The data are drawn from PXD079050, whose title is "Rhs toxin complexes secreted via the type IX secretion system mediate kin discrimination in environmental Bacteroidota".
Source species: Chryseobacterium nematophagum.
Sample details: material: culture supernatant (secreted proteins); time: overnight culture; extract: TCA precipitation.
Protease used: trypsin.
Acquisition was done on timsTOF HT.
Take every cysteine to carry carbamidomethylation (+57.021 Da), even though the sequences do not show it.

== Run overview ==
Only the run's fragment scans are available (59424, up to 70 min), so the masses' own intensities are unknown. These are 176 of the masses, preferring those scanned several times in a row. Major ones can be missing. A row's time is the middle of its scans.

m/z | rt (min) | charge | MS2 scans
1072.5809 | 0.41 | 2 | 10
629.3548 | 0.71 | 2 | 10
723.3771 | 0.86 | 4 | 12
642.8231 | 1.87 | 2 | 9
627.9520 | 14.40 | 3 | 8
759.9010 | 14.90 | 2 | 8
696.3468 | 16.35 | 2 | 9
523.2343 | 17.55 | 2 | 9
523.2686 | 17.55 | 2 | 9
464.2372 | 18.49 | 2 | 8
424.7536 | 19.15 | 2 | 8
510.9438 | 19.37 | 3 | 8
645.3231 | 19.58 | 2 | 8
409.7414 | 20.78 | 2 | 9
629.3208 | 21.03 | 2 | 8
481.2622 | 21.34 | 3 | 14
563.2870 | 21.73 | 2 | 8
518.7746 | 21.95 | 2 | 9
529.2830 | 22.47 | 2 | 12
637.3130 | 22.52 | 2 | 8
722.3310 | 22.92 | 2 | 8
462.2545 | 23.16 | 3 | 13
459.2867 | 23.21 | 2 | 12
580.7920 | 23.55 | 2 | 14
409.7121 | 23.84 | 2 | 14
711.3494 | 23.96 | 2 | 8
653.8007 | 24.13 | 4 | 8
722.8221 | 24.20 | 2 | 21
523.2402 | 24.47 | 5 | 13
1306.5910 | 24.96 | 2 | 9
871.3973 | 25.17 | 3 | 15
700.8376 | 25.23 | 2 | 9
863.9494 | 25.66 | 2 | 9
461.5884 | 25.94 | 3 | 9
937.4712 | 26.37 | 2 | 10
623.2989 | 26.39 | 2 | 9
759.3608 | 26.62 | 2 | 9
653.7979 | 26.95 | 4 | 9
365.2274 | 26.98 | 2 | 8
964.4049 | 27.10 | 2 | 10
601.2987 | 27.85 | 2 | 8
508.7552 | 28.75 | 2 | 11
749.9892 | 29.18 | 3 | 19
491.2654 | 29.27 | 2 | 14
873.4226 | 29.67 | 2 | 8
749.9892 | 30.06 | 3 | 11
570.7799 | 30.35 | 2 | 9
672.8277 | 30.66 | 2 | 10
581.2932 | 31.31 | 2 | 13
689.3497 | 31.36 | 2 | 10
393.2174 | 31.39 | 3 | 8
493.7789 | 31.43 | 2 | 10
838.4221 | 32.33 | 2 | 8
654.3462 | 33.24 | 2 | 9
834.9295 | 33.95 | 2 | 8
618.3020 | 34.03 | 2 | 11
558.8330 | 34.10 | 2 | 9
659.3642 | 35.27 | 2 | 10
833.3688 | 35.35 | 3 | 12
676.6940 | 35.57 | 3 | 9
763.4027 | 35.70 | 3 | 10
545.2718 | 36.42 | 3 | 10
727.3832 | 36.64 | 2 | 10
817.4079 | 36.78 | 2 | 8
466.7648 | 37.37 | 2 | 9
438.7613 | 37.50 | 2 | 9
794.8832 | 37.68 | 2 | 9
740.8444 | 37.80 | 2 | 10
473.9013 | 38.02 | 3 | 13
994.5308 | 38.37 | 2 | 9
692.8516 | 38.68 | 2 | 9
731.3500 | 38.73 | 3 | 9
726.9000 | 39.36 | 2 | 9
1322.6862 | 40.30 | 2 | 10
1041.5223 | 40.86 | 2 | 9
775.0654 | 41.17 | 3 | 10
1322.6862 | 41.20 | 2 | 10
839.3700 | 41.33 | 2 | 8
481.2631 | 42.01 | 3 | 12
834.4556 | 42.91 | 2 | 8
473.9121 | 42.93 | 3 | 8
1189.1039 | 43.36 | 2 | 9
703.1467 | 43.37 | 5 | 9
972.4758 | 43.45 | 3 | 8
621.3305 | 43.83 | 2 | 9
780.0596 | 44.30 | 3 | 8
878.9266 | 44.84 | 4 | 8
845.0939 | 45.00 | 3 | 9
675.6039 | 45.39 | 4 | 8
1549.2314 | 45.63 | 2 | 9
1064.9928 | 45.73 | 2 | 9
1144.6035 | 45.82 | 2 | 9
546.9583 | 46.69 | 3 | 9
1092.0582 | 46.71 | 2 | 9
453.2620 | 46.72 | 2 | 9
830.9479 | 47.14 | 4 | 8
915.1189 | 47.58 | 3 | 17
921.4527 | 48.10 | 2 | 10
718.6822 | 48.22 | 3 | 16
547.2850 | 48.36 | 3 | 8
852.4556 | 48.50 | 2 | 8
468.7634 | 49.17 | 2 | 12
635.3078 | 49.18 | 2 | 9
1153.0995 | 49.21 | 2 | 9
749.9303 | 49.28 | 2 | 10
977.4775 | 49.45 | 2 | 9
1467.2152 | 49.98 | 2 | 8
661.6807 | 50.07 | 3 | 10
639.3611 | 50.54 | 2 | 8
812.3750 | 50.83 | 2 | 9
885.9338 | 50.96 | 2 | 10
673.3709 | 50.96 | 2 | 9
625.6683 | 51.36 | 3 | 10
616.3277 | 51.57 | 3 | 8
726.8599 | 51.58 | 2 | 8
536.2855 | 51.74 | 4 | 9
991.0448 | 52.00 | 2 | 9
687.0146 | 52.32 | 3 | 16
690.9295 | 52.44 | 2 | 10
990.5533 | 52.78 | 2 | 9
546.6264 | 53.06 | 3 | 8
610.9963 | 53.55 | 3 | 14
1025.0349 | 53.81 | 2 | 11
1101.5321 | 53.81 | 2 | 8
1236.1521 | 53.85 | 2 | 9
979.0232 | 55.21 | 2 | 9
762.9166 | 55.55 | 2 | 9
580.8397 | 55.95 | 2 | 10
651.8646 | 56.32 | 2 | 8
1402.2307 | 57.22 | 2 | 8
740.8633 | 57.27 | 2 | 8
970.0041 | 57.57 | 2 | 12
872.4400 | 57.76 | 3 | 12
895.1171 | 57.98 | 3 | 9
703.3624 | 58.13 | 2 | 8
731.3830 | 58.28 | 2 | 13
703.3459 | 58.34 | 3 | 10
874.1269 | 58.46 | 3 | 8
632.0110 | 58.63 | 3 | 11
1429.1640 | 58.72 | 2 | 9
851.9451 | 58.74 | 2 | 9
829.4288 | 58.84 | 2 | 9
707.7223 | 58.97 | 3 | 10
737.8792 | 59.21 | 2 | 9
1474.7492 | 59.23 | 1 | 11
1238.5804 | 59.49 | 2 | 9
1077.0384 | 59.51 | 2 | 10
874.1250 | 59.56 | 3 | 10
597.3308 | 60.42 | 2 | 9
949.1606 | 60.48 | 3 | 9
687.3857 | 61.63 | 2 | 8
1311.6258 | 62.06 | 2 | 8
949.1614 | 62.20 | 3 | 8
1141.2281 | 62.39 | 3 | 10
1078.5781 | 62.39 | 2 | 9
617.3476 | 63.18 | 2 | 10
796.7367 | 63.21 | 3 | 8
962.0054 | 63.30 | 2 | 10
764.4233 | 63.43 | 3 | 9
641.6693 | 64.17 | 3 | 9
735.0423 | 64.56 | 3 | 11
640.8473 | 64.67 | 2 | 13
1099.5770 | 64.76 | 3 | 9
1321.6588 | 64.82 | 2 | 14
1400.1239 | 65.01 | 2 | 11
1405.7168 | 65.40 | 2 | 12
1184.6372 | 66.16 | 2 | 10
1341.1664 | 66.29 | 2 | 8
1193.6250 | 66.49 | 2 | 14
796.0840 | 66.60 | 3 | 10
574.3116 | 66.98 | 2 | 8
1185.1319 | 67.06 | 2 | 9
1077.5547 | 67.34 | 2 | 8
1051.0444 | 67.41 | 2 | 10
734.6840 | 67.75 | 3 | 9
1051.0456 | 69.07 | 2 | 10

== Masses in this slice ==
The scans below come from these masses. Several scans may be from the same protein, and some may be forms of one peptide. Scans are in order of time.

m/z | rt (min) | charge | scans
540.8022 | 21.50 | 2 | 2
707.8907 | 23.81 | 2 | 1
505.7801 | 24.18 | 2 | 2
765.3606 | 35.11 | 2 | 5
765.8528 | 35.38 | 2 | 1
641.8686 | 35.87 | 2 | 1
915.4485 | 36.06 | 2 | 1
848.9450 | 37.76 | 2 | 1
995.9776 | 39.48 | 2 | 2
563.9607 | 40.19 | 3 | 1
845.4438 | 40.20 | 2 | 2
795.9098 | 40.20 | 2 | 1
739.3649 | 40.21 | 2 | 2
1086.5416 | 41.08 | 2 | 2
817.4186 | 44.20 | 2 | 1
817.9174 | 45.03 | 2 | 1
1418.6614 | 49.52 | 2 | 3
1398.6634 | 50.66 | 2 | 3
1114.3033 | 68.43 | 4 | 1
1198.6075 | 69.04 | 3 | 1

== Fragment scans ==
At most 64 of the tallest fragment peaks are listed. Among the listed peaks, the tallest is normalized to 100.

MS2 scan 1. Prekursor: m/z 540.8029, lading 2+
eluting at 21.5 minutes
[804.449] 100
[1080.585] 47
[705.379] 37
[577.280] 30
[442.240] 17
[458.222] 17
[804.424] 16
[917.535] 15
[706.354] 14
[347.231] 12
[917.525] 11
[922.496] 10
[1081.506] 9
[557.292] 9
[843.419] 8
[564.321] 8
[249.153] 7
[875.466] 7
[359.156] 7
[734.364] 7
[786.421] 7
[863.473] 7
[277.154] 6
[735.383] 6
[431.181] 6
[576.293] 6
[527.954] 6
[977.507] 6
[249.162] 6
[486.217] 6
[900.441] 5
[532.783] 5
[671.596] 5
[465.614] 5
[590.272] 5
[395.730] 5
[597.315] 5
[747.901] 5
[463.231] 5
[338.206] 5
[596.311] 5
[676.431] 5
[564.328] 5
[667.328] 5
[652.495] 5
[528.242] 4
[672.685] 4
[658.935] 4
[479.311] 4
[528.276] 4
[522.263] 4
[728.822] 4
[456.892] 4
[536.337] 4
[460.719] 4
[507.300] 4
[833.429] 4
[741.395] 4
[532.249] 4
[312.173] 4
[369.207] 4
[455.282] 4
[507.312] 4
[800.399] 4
Sequence: YIVKDDVTK, 99%
Source protein: Phosphoenolpyruvate carboxykinase (ATP) (pckA, A0A3M7LHN1)
Peak annotations:
  347.231 y3
  577.280 y5
  705.379 y6
  804.449 y7
  917.535 y8
  277.154 b2
  734.364 b6
  833.429 b7
  786.421 y7-H2O
  249.162 a2
  359.156 internal-KDD
  458.222 internal-VKDD

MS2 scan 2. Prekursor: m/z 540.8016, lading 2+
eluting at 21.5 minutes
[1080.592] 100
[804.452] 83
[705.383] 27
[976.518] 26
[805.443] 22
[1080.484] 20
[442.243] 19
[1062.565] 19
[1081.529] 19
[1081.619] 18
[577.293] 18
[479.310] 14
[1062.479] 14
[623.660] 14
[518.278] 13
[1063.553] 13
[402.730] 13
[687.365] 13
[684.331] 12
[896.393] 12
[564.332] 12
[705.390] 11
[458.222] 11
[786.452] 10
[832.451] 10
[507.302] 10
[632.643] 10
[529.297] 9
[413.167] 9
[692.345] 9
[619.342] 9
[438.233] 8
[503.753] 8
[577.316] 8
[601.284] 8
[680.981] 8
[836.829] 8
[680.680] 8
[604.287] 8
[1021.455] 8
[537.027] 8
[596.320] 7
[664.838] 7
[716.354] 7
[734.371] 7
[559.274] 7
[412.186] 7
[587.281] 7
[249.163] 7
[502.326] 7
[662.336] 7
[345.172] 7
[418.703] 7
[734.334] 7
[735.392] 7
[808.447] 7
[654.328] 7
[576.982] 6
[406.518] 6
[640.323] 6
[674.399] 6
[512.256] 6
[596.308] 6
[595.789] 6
The same precursor as scan 1 and at about the same time. Shared peaks include that scan's b6, y5, y6 and y7.
Sequence: YIVKDDVTK, 99%
Source protein: Phosphoenolpyruvate carboxykinase (ATP) (pckA, A0A3M7LHN1)
Peak annotations:
  577.293 y5
  705.383 y6
  804.452 y7
  402.730 y7^2+
  619.342 b5
  734.371 b6
  559.274 y5-H2O
  687.365 y6-H2O
  786.452 y7-H2O
  716.354 b6-H2O
  249.163 a2

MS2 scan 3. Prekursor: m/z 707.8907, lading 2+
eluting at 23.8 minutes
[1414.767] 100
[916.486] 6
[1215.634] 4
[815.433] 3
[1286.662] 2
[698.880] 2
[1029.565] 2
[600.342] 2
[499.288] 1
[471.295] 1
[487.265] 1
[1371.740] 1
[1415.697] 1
Sequence: KAGEITSQINTPR, 50%; alternatively KAGEITSQLNTPR, 50%
Source protein: YncE family protein (D1632_07235, A0A3M7LA37)
Peak annotations, assuming the first:
  487.265 y4
  916.486 y8
  1029.565 y9
  1215.634 y11
  1286.662 y12
  499.288 b5
  600.342 b6
  815.433 b8
  471.295 a5
  698.880 parent-H2O^2+
  1414.767 parent

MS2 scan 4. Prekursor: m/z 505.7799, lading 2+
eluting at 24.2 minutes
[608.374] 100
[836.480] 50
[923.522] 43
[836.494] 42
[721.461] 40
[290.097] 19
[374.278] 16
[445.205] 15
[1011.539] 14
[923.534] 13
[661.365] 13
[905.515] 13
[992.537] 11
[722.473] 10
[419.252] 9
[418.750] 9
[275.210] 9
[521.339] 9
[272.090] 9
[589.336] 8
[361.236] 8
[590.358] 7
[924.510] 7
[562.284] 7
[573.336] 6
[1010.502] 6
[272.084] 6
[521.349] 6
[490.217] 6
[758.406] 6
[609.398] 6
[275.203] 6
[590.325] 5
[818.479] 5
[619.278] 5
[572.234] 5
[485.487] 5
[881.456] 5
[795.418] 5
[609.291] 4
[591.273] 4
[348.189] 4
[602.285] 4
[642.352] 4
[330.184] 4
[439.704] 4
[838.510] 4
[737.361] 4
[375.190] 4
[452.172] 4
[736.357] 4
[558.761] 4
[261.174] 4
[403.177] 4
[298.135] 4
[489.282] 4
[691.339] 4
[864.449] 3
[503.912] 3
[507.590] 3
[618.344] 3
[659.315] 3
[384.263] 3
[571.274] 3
Sequence: SSDLSFVKK, 99%
Source protein: YncE family protein (D1632_07235, A0A3M7LA37)
Peak annotations:
  275.210 y2
  374.278 y3
  521.349 y4
  261.174 y4^2+
  608.374 y5
  721.461 y6
  361.236 y6^2+
  836.494 y7
  418.750 y7^2+
  923.522 y8
  290.097 b3
  403.177 b4
  490.217 b5
  736.357 b7
  864.449 b8
  590.358 y5-H2O
  818.479 y7-H2O
  905.515 y8-H2O
  272.090 b3-H2O
  619.278 b6-H2O
  375.190 a4
  419.252 y7^2+ isotope

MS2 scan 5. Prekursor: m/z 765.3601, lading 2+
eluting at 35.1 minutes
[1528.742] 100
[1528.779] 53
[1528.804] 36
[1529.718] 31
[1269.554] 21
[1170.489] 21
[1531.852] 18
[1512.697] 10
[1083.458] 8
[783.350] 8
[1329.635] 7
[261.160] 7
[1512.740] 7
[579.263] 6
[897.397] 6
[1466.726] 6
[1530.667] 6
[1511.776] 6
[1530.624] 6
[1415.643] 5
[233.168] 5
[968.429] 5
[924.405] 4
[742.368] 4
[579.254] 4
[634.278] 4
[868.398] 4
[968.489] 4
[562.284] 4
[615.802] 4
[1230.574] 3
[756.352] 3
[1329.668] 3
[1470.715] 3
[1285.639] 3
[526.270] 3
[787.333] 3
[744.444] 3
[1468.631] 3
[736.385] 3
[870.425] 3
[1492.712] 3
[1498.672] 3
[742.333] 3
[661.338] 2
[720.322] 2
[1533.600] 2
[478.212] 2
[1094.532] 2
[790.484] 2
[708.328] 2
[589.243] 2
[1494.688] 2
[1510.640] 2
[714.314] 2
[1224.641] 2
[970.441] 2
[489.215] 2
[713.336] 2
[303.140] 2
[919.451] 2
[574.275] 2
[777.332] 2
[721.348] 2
Sequence: IFVSDANGFTEDSK, 99%
Source protein: YncE family protein (D1632_07235, A0A3M7LA37)
Peak annotations:
  478.212 y4
  579.263 y5
  783.350 y7
  897.397 y8
  968.429 y9
  1083.458 y10
  1170.489 y11
  1269.554 y12
  261.160 b2
  562.284 b5
  708.328 y6-H2O
  233.168 a2
  756.352 parent-H2O^2+
  1529.718 parent

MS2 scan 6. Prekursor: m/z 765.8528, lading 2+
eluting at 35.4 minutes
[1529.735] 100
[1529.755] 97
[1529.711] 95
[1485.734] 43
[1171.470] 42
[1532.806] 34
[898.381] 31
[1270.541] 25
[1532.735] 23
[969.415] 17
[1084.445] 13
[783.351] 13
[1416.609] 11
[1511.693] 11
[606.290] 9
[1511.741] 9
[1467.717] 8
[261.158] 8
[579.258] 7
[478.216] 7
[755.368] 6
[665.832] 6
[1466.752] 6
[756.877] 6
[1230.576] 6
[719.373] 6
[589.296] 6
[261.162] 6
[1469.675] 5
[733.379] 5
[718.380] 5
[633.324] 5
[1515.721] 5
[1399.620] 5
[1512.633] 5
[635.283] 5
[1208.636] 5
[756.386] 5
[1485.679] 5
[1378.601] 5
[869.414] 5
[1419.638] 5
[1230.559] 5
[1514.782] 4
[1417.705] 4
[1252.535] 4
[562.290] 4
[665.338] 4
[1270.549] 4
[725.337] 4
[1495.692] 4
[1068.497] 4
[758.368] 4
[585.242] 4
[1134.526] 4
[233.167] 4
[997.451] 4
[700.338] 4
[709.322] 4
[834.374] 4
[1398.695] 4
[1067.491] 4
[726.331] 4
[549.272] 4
Relative to scan 5, the neutral mass is about 0.99 Da heavier. Shared peaks include scan 5's b2, b5, y4, y5 and y7. Shifted by that mass: scan 5's y8 to 898.381, y9 to 969.415, y10 to 1084.445, y11 to 1171.470, y12 to 1270.541.
Sequence: IFVSDAN[Deamidated]GFTEDSK, 99%
Source protein: YncE family protein (D1632_07235, A0A3M7LA37)
Peak annotations:
  478.216 y4
  579.258 y5
  726.331 y6
  783.351 y7
  898.381 y8
  969.415 y9
  1084.445 y10
  1171.470 y11
  1270.541 y12
  709.322 y13^2+
  261.158 b2
  562.290 b5
  633.324 b6
  1252.535 y12-H2O
  1399.620 y13-H2O
  233.167 a2

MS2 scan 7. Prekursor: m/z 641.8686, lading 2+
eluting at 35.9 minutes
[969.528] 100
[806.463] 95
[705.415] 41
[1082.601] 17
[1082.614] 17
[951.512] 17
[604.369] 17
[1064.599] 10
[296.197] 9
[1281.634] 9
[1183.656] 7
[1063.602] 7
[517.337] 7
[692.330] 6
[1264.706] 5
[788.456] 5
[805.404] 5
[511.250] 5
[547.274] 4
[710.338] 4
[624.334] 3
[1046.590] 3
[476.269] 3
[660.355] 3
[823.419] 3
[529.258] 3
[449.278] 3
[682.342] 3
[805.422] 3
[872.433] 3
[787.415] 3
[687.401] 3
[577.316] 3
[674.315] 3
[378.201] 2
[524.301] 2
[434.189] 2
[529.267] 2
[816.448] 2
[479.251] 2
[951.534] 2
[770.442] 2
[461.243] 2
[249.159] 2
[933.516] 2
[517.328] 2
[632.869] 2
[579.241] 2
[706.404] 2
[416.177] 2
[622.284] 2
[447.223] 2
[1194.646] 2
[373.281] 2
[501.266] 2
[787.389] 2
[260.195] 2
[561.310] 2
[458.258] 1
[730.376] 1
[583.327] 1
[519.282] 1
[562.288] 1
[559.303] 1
Sequence: VTIYTTSGSIIK, 99%
Source protein: YncE family protein (D1632_07235, A0A3M7LA37)
Peak annotations:
  260.195 y2
  373.281 y3
  517.337 y5
  604.369 y6
  705.415 y7
  806.463 y8
  969.528 y9
  1082.614 y10
  1183.656 y11
  823.419 b8
  687.401 y7-H2O
  788.456 y8-H2O
  951.512 y9-H2O
  476.269 y9-H2O^2+
  1064.599 y10-H2O
  583.327 y11-H2O^2+
  296.197 b3-H2O
  805.404 b8-H2O
  632.869 parent-H2O^2+
  378.201 internal-TIY
  479.251 internal-TIYT

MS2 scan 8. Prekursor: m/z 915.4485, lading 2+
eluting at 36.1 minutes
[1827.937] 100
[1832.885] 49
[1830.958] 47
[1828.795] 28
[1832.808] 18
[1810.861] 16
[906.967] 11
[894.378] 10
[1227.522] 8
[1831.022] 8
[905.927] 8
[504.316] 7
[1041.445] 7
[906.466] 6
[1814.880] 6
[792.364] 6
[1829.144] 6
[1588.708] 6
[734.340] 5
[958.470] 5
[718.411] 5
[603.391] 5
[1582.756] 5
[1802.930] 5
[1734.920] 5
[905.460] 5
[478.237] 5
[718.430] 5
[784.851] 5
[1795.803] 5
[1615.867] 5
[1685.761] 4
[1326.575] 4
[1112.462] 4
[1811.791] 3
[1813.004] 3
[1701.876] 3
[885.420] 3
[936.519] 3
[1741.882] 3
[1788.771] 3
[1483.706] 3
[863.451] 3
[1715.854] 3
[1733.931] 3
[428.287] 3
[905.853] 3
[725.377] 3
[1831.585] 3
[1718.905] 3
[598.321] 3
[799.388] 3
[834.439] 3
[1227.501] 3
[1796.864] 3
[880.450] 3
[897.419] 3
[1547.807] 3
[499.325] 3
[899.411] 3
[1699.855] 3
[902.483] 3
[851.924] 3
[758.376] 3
Sequence: KIYVVDAFCGTNADTR, 90%
Source protein: Phosphoenolpyruvate carboxykinase (ATP) (pckA, A0A3M7LHN1)
Peak annotations:
  734.340 y7
  894.378 y8
  1041.445 y9
  1112.462 y10
  1227.501 y11
  1326.575 y12
  1588.708 y14
  504.316 b4
  603.391 b5
  718.411 b6
  936.519 b8

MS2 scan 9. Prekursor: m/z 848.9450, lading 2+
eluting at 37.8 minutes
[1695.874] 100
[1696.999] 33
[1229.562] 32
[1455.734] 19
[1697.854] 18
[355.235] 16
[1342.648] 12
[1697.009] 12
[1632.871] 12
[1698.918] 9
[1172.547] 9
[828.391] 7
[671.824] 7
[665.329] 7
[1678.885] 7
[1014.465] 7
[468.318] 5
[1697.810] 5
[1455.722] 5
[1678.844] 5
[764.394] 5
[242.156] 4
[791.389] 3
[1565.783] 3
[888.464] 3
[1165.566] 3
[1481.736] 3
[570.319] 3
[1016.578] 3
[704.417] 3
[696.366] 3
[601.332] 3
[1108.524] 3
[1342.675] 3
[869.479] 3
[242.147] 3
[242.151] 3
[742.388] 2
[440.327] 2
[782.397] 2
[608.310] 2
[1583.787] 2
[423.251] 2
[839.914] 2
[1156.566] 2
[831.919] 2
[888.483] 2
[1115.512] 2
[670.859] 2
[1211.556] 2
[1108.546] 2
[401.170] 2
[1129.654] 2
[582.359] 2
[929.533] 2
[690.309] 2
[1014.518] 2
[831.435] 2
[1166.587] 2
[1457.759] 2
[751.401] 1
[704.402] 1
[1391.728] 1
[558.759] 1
Sequence: LQIIGGTWYGGEM[Oxidation]KK, 99%
Source protein: Phosphoenolpyruvate carboxykinase (ATP) (pckA, A0A3M7LHN1)
Peak annotations:
  608.310 y5
  665.329 y6
  828.391 y7
  1014.465 y8
  1115.512 y9
  1172.547 y10
  1229.562 y11
  1342.648 y12
  671.824 y12^2+
  1455.734 y13
  1583.787 y14
  242.151 b2
  355.235 b3
  468.318 b4
  582.359 b6
  869.479 b8
  601.332 y6-CH4SO
  764.394 y7-CH4SO
  1108.546 y10-CH4SO
  1165.566 y11-CH4SO
  1211.556 y11-H2O
  1391.728 y13-CH4SO
  1565.783 y14-H2O
  440.327 a4

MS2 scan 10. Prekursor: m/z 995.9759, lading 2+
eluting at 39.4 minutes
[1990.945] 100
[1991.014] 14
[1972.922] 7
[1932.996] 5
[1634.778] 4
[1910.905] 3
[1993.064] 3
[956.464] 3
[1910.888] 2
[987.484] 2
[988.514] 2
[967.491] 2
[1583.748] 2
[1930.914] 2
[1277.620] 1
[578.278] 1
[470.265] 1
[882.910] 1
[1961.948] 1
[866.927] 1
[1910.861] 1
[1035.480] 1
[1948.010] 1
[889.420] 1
Sequence: NLEIEN[Deamidated]NKFYFTSENK, 85%; alternatively other, 15%
Source protein: YncE family protein (D1632_07235, A0A3M7LA37)
Peak annotations:
  578.278 y5
  1035.480 y8
  1277.620 y10
  1634.778 y13
  470.265 b4
  956.464 b8
  1583.748 b13-H2O
  1990.945 parent

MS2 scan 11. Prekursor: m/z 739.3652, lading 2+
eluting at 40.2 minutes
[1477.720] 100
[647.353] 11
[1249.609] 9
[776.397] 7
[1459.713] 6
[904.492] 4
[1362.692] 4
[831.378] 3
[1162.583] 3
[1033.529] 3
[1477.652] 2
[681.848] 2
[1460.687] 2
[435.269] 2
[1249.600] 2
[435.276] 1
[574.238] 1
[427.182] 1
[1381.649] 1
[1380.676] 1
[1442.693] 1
Sequence: DLSEEKEPDIFR, 99%
Source protein: Phosphoenolpyruvate carboxykinase (ATP) (pckA, A0A3M7LHN1)
Peak annotations:
  435.269 y3
  647.353 y5
  776.397 y6
  904.492 y7
  1033.529 y8
  1162.583 y9
  1249.609 y10
  1362.692 y11
  681.848 y11^2+
  574.238 b5
  831.378 b7
  427.182 b4-H2O
  1477.720 parent

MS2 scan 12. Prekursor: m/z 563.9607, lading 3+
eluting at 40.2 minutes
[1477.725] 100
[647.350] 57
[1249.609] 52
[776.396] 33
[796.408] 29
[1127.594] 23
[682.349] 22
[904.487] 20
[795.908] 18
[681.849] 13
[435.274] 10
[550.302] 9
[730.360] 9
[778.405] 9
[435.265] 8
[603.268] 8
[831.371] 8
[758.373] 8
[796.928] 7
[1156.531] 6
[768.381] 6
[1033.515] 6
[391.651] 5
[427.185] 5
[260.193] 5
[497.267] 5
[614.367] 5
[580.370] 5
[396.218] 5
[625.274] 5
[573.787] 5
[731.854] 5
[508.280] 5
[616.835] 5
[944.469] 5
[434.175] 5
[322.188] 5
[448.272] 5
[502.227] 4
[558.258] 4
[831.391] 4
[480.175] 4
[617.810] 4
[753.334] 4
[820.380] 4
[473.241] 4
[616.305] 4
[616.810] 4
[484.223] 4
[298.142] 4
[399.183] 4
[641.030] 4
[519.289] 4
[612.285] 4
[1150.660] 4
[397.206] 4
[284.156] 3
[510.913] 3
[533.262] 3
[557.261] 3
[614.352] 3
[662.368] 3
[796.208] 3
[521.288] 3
Compared with scan 11, this peptide measures about 212.14 Da heavier. Recurring here: scan 11's y3, y5, y6, y7, y8, y10 and y11^2+.
Sequence: VIDLSEEKEPDIFR, 99%
Source protein: Phosphoenolpyruvate carboxykinase (ATP) (pckA, A0A3M7LHN1)
Peak annotations:
  322.188 y2
  435.274 y3
  550.302 y4
  647.350 y5
  776.396 y6
  904.487 y7
  1033.515 y8
  1249.609 y10
  681.849 y11^2+
  1477.725 y12
  795.908 y13^2+
  758.373 b13^2+
  533.262 y4-NH3
  616.305 y10-H2O^2+
  730.360 y12-H2O^2+
  768.381 b7-H2O
  473.241 internal-PDIF
  616.810 y10-H2O^2+ isotope
  796.408 y13^2+ isotope

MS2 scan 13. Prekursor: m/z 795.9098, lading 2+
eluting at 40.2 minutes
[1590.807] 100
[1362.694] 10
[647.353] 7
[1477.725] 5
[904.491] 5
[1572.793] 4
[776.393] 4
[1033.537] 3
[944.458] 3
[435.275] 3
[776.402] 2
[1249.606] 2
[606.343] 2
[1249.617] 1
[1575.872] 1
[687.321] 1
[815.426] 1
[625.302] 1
Compared with scan 12, the neutral mass is about 99.06 Da lighter. The peaks in common include scan 12's y3, y5, y6, y7, y8, y10 and y12.
Sequence: IDLSEEKEPDIFR, 99%
Source protein: Phosphoenolpyruvate carboxykinase (ATP) (pckA, A0A3M7LHN1)
Peak annotations:
  435.275 y3
  647.353 y5
  776.393 y6
  904.491 y7
  1033.537 y8
  1249.606 y10
  625.302 y10^2+
  1362.694 y11
  1477.725 y12
  687.321 b6
  815.426 b7
  944.458 b8
  1590.807 parent

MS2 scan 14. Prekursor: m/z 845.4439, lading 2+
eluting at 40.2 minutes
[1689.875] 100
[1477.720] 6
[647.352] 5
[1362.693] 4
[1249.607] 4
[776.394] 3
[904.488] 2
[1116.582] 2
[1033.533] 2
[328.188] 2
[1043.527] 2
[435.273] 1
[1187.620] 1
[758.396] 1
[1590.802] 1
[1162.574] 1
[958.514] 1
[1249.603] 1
Same neutral mass as scan 12, at another charge and at about the same time. Recurring here: that scan's y3, y5, y6, y7, y8, y10 and y12.
Sequence: VIDLSEEKEPDIFR, 99%
Source protein: Phosphoenolpyruvate carboxykinase (ATP) (pckA, A0A3M7LHN1)
Peak annotations:
  435.273 y3
  647.352 y5
  776.394 y6
  904.488 y7
  1033.533 y8
  1162.574 y9
  1249.607 y10
  1362.693 y11
  1477.720 y12
  1590.802 y13
  328.188 b3
  1043.527 b9
  1689.875 parent
Probable co-eluting peptide: GGVYQAGTLSGNPLAMR [z=2] - y7 758.396, y9 958.514, y11 1116.582, y12 1187.620

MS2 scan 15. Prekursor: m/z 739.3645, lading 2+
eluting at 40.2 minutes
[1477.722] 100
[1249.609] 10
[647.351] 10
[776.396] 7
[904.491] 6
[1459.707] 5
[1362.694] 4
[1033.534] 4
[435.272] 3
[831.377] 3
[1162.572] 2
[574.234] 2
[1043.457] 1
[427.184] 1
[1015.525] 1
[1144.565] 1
The same precursor as scan 11 and at about the same time. Shared peaks include that scan's y3, y5, y6, y7, y8, y9, y10 and y11.
Sequence: DLSEEKEPDIFR, 99%
Source protein: Phosphoenolpyruvate carboxykinase (ATP) (pckA, A0A3M7LHN1)
Peak annotations:
  435.272 y3
  647.351 y5
  776.396 y6
  904.491 y7
  1033.534 y8
  1162.572 y9
  1249.609 y10
  1362.694 y11
  574.234 b5
  831.377 b7
  1043.457 b9
  1015.525 y8-H2O
  1144.565 y9-H2O
  427.184 b4-H2O
  1477.722 parent

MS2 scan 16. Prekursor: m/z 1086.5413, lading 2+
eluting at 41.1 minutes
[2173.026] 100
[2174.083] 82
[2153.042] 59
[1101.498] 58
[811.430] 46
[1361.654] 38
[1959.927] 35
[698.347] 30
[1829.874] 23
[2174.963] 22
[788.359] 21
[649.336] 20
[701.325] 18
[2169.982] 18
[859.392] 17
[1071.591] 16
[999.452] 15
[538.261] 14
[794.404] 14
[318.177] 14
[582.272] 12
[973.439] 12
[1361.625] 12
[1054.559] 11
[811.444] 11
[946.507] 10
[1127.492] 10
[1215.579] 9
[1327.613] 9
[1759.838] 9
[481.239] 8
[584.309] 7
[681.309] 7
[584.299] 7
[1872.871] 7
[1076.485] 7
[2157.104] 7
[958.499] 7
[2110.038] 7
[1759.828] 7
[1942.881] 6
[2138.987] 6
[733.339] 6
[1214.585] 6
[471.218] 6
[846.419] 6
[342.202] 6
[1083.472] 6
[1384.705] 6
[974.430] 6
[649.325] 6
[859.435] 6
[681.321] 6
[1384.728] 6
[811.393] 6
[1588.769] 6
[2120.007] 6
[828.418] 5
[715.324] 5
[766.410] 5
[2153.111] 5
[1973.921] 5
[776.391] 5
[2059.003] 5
Sequence: IVEAGNNIFIQNASYGYGNK, 99%
Source protein: YncE family protein (D1632_07235, A0A3M7LA37)
Peak annotations:
  318.177 y3
  481.239 y4
  538.261 y5
  701.325 y6
  788.359 y7
  859.392 y8
  973.439 y9
  1101.498 y10
  1214.585 y11
  1361.654 y12
  681.321 y12^2+
  1588.769 y14
  1759.838 y16
  1959.927 y18
  2059.003 y19
  342.202 b3
  584.299 b6
  698.347 b7
  811.430 b8
  958.499 b9
  1071.591 b10
  1384.728 b13
  1083.472 y10-H2O
  1942.881 y18-NH3
  794.404 b8-NH3
  1054.559 b10-NH3
  1215.579 y11 isotope

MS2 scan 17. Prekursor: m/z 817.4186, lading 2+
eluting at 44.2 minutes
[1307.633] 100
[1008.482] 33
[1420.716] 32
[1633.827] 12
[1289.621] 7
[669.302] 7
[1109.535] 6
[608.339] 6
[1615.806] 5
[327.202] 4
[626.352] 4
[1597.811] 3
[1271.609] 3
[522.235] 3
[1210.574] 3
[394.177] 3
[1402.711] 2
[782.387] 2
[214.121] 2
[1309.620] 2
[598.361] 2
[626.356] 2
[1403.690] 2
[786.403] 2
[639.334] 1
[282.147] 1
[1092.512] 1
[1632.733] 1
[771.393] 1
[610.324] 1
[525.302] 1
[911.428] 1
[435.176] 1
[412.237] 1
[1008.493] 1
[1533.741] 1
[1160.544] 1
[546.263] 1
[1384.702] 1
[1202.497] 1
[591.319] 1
Sequence: VNLPTTPEIFQSCK, 99%
Source protein: Phosphoenolpyruvate carboxykinase (ATP) (pckA, A0A3M7LHN1)
Peak annotations:
  394.177 y3
  522.235 y4
  669.302 y5
  782.387 y6
  911.428 y7
  1008.482 y8
  1109.535 y9
  1210.574 y10
  1307.633 y11
  1420.716 y12
  214.121 b2
  327.202 b3
  525.302 b5
  626.352 b6
  1092.512 y9-NH3
  546.263 y9-H2O^2+
  1289.621 y11-H2O
  1402.711 y12-H2O
  1403.690 y12-NH3
  608.339 b6-H2O
  1633.827 parent
  639.334 internal-PTTPEI

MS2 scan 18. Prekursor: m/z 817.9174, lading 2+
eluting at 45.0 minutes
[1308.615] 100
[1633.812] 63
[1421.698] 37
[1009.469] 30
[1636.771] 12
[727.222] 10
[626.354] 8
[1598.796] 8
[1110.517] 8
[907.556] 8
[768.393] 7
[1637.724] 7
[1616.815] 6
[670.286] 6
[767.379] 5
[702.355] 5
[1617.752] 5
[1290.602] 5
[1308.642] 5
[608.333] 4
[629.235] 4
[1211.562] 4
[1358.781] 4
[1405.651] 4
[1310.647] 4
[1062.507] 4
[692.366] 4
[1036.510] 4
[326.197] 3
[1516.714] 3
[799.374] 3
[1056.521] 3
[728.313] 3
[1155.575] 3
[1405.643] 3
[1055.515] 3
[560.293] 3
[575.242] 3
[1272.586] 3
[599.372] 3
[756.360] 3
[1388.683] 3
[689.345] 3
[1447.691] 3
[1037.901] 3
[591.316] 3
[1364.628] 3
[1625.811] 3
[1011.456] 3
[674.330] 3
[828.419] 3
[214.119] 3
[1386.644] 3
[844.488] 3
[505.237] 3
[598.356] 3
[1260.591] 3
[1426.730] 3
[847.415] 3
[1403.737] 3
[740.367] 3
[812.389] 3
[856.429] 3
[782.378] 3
Against scan 17, this peptide measures about 1.00 Da heavier. Shared peaks include that scan's b2 and b6. Shifted by that mass: scan 17's y5 to 670.286, y8 to 1009.469, y9 to 1110.517, y10 to 1211.562, y11 to 1308.615.
Sequence: VNLPTTPEIFQ[Deamidated]SCK, 50%; alternatively other, 50%
Source protein: Phosphoenolpyruvate carboxykinase (ATP) (pckA, A0A3M7LHN1), if the peptide is right
Peak annotations:
  670.286 y5
  1009.469 y8
  505.237 y8^2+
  1110.517 y9
  1211.562 y10
  1308.615 y11
  1421.698 y12
  214.119 b2
  626.354 b6
  1290.602 y11-H2O
  702.355 y12-H2O^2+
  598.356 a6

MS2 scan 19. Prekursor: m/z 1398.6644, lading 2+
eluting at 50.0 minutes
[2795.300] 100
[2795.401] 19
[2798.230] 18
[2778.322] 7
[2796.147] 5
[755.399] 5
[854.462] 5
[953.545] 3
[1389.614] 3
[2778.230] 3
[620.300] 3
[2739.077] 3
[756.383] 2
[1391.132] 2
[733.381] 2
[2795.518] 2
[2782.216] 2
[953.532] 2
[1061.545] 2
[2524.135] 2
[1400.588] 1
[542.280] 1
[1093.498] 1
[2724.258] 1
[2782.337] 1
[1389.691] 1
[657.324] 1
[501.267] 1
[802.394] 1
Sequence: DALLENVVVNDGVSDYTDGSITENTR, 90%
Source protein: Phosphoenolpyruvate carboxykinase (ATP) (pckA, A0A3M7LHN1)
Peak annotations:
  620.300 y5
  733.381 y6
  1093.498 y10
  542.280 b5
  755.399 b7
  854.462 b8
  953.532 b9
  802.394 y7-H2O

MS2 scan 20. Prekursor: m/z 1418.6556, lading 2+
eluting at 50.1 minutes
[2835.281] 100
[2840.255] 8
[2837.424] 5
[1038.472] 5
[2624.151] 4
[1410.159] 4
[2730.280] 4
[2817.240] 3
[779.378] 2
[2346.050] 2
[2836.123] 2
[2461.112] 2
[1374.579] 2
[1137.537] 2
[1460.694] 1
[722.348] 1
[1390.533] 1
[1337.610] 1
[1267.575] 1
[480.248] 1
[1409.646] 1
Sequence: VIYNPSYEELYQAEVCVGNQGFEK, 90%
Source protein: Phosphoenolpyruvate carboxykinase (ATP) (pckA, A0A3M7LHN1)
Peak annotations:
  480.248 y4
  722.348 y6
  779.378 y7
  1038.472 y9
  1137.537 y10
  1337.610 y12
  2461.112 y21
  2624.151 y22
  1409.646 parent-H2O^2+
  1410.159 parent-NH3^2+

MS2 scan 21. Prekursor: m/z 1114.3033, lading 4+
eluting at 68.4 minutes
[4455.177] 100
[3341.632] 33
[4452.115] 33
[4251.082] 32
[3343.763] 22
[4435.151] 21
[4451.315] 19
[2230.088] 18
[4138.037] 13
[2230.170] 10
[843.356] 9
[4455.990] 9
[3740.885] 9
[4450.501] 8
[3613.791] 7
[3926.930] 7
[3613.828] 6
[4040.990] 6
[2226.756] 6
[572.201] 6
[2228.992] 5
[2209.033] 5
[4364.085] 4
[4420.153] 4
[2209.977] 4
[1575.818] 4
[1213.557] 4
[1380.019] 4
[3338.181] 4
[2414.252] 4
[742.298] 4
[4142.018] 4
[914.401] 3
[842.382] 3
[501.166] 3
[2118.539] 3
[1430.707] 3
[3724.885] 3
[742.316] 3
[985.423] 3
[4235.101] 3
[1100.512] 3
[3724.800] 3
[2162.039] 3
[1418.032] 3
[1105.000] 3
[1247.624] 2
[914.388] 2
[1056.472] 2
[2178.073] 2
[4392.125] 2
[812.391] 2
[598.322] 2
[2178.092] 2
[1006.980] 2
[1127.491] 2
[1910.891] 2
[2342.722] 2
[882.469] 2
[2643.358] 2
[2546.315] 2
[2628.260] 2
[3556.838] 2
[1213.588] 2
Sequence: TTNPNWQGQGLHSENFVMFNLTEKLQIIGGTWYGGEMKK, 90%
Source protein: Phosphoenolpyruvate carboxykinase (ATP) (pckA, A0A3M7LHN1)
Peak annotations:
  812.391 y7
  1213.557 y11
  2643.358 y23
  3740.885 y33
  1247.624 y33^3+
  3926.930 y34
  4040.990 y35
  4138.037 y36
  1380.019 y36^3+
  1418.032 y37^3+
  842.382 b7
  1910.891 b17
  4235.101 y37-NH3

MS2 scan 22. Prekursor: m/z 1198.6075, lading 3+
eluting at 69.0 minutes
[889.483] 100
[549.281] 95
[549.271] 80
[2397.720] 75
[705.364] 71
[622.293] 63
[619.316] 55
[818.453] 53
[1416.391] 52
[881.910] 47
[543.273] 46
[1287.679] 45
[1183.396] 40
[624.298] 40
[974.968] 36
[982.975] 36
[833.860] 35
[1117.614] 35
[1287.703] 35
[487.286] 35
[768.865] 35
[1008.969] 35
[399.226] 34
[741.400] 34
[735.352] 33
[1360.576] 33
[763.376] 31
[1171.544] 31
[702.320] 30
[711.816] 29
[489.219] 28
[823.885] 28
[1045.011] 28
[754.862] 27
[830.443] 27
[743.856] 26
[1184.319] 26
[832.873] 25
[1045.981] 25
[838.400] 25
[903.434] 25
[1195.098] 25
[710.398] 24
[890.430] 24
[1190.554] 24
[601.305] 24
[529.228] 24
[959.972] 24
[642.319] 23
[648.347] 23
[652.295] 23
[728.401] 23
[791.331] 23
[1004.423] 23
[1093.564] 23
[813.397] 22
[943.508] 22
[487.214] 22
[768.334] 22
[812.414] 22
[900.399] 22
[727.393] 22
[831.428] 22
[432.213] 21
Sequence: GTVM[Oxidation]TLGDNSVDNTIEVISSGSLGLDIALGVGGYPR, 60%; alternatively other, 40%
Source protein: Protein RecA (recA, A0A3M7L7A2), if the peptide is right
Peak annotations:
  549.281 y5
  648.347 y6
  705.364 y7
  818.453 y8
  889.483 y9
  1117.614 y11
  1287.703 y13
  619.316 b6
  601.305 b6-H2O
  399.226 internal-LGLD

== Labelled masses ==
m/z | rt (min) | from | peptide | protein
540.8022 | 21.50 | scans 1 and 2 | YIVKDDVTK | pckA
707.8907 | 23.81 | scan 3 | KAGEITSQINTPR (I or L uncertain) | YncE family protein (A0A3M7LA37)
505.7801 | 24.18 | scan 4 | SSDLSFVKK | YncE family protein (A0A3M7LA37)
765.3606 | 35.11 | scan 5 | IFVSDANGFTEDSK | YncE family protein (A0A3M7LA37)
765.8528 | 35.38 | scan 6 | IFVSDAN[Deamidated]GFTEDSK | YncE family protein (A0A3M7LA37)
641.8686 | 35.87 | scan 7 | VTIYTTSGSIIK | YncE family protein (A0A3M7LA37)
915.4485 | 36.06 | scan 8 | KIYVVDAFCGTNADTR | pckA
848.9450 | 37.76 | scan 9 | LQIIGGTWYGGEM[Oxidation]KK | pckA
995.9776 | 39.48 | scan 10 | NLEIEN[Deamidated]NKFYFTSENK | YncE family protein (A0A3M7LA37)
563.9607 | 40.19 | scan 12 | VIDLSEEKEPDIFR | pckA
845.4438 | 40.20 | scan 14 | VIDLSEEKEPDIFR | pckA
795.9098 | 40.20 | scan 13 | IDLSEEKEPDIFR | pckA
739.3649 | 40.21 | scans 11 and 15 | DLSEEKEPDIFR | pckA
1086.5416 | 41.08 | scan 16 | IVEAGNNIFIQNASYGYGNK | YncE family protein (A0A3M7LA37)
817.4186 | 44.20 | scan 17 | VNLPTTPEIFQSCK | pckA
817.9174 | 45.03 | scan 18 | VNLPTTPEIFQ[Deamidated]SCK (uncertain) | pckA, if the peptide is right
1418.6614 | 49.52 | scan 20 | VIYNPSYEELYQAEVCVGNQGFEK | pckA
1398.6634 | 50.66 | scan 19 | DALLENVVVNDGVSDYTDGSITENTR | pckA
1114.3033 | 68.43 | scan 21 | TTNPNWQGQGLHSENFVMFNLTEKLQIIGGTWYGGEMKK | pckA
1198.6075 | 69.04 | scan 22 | GTVM[Oxidation]TLGDNSVDNTIEVISSGSLGLDIALGVGGYPR (uncertain) | recA, if the peptide is right

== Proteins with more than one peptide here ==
- Scans 1, 2, 8, 9, 11, 12, 13, 14, 15, 17, 19, 20 and 21: 10 peptides of Phosphoenolpyruvate carboxykinase (ATP) (pckA, A0A3M7LHN1). These scans cover residues 21-44, 69-77, 86-99, 111-126, 170-208, 284-297 and 302-327 of its 539 residues. Scan 18 may belong here too.
- Scans 3, 4, 5, 6, 7, 10 and 16: 6 peptides of YncE family protein (D1632_07235, A0A3M7LA37). These scans cover residues 110-122, 149-157, 167-186, 253-268 and 307-332 of its 346 residues.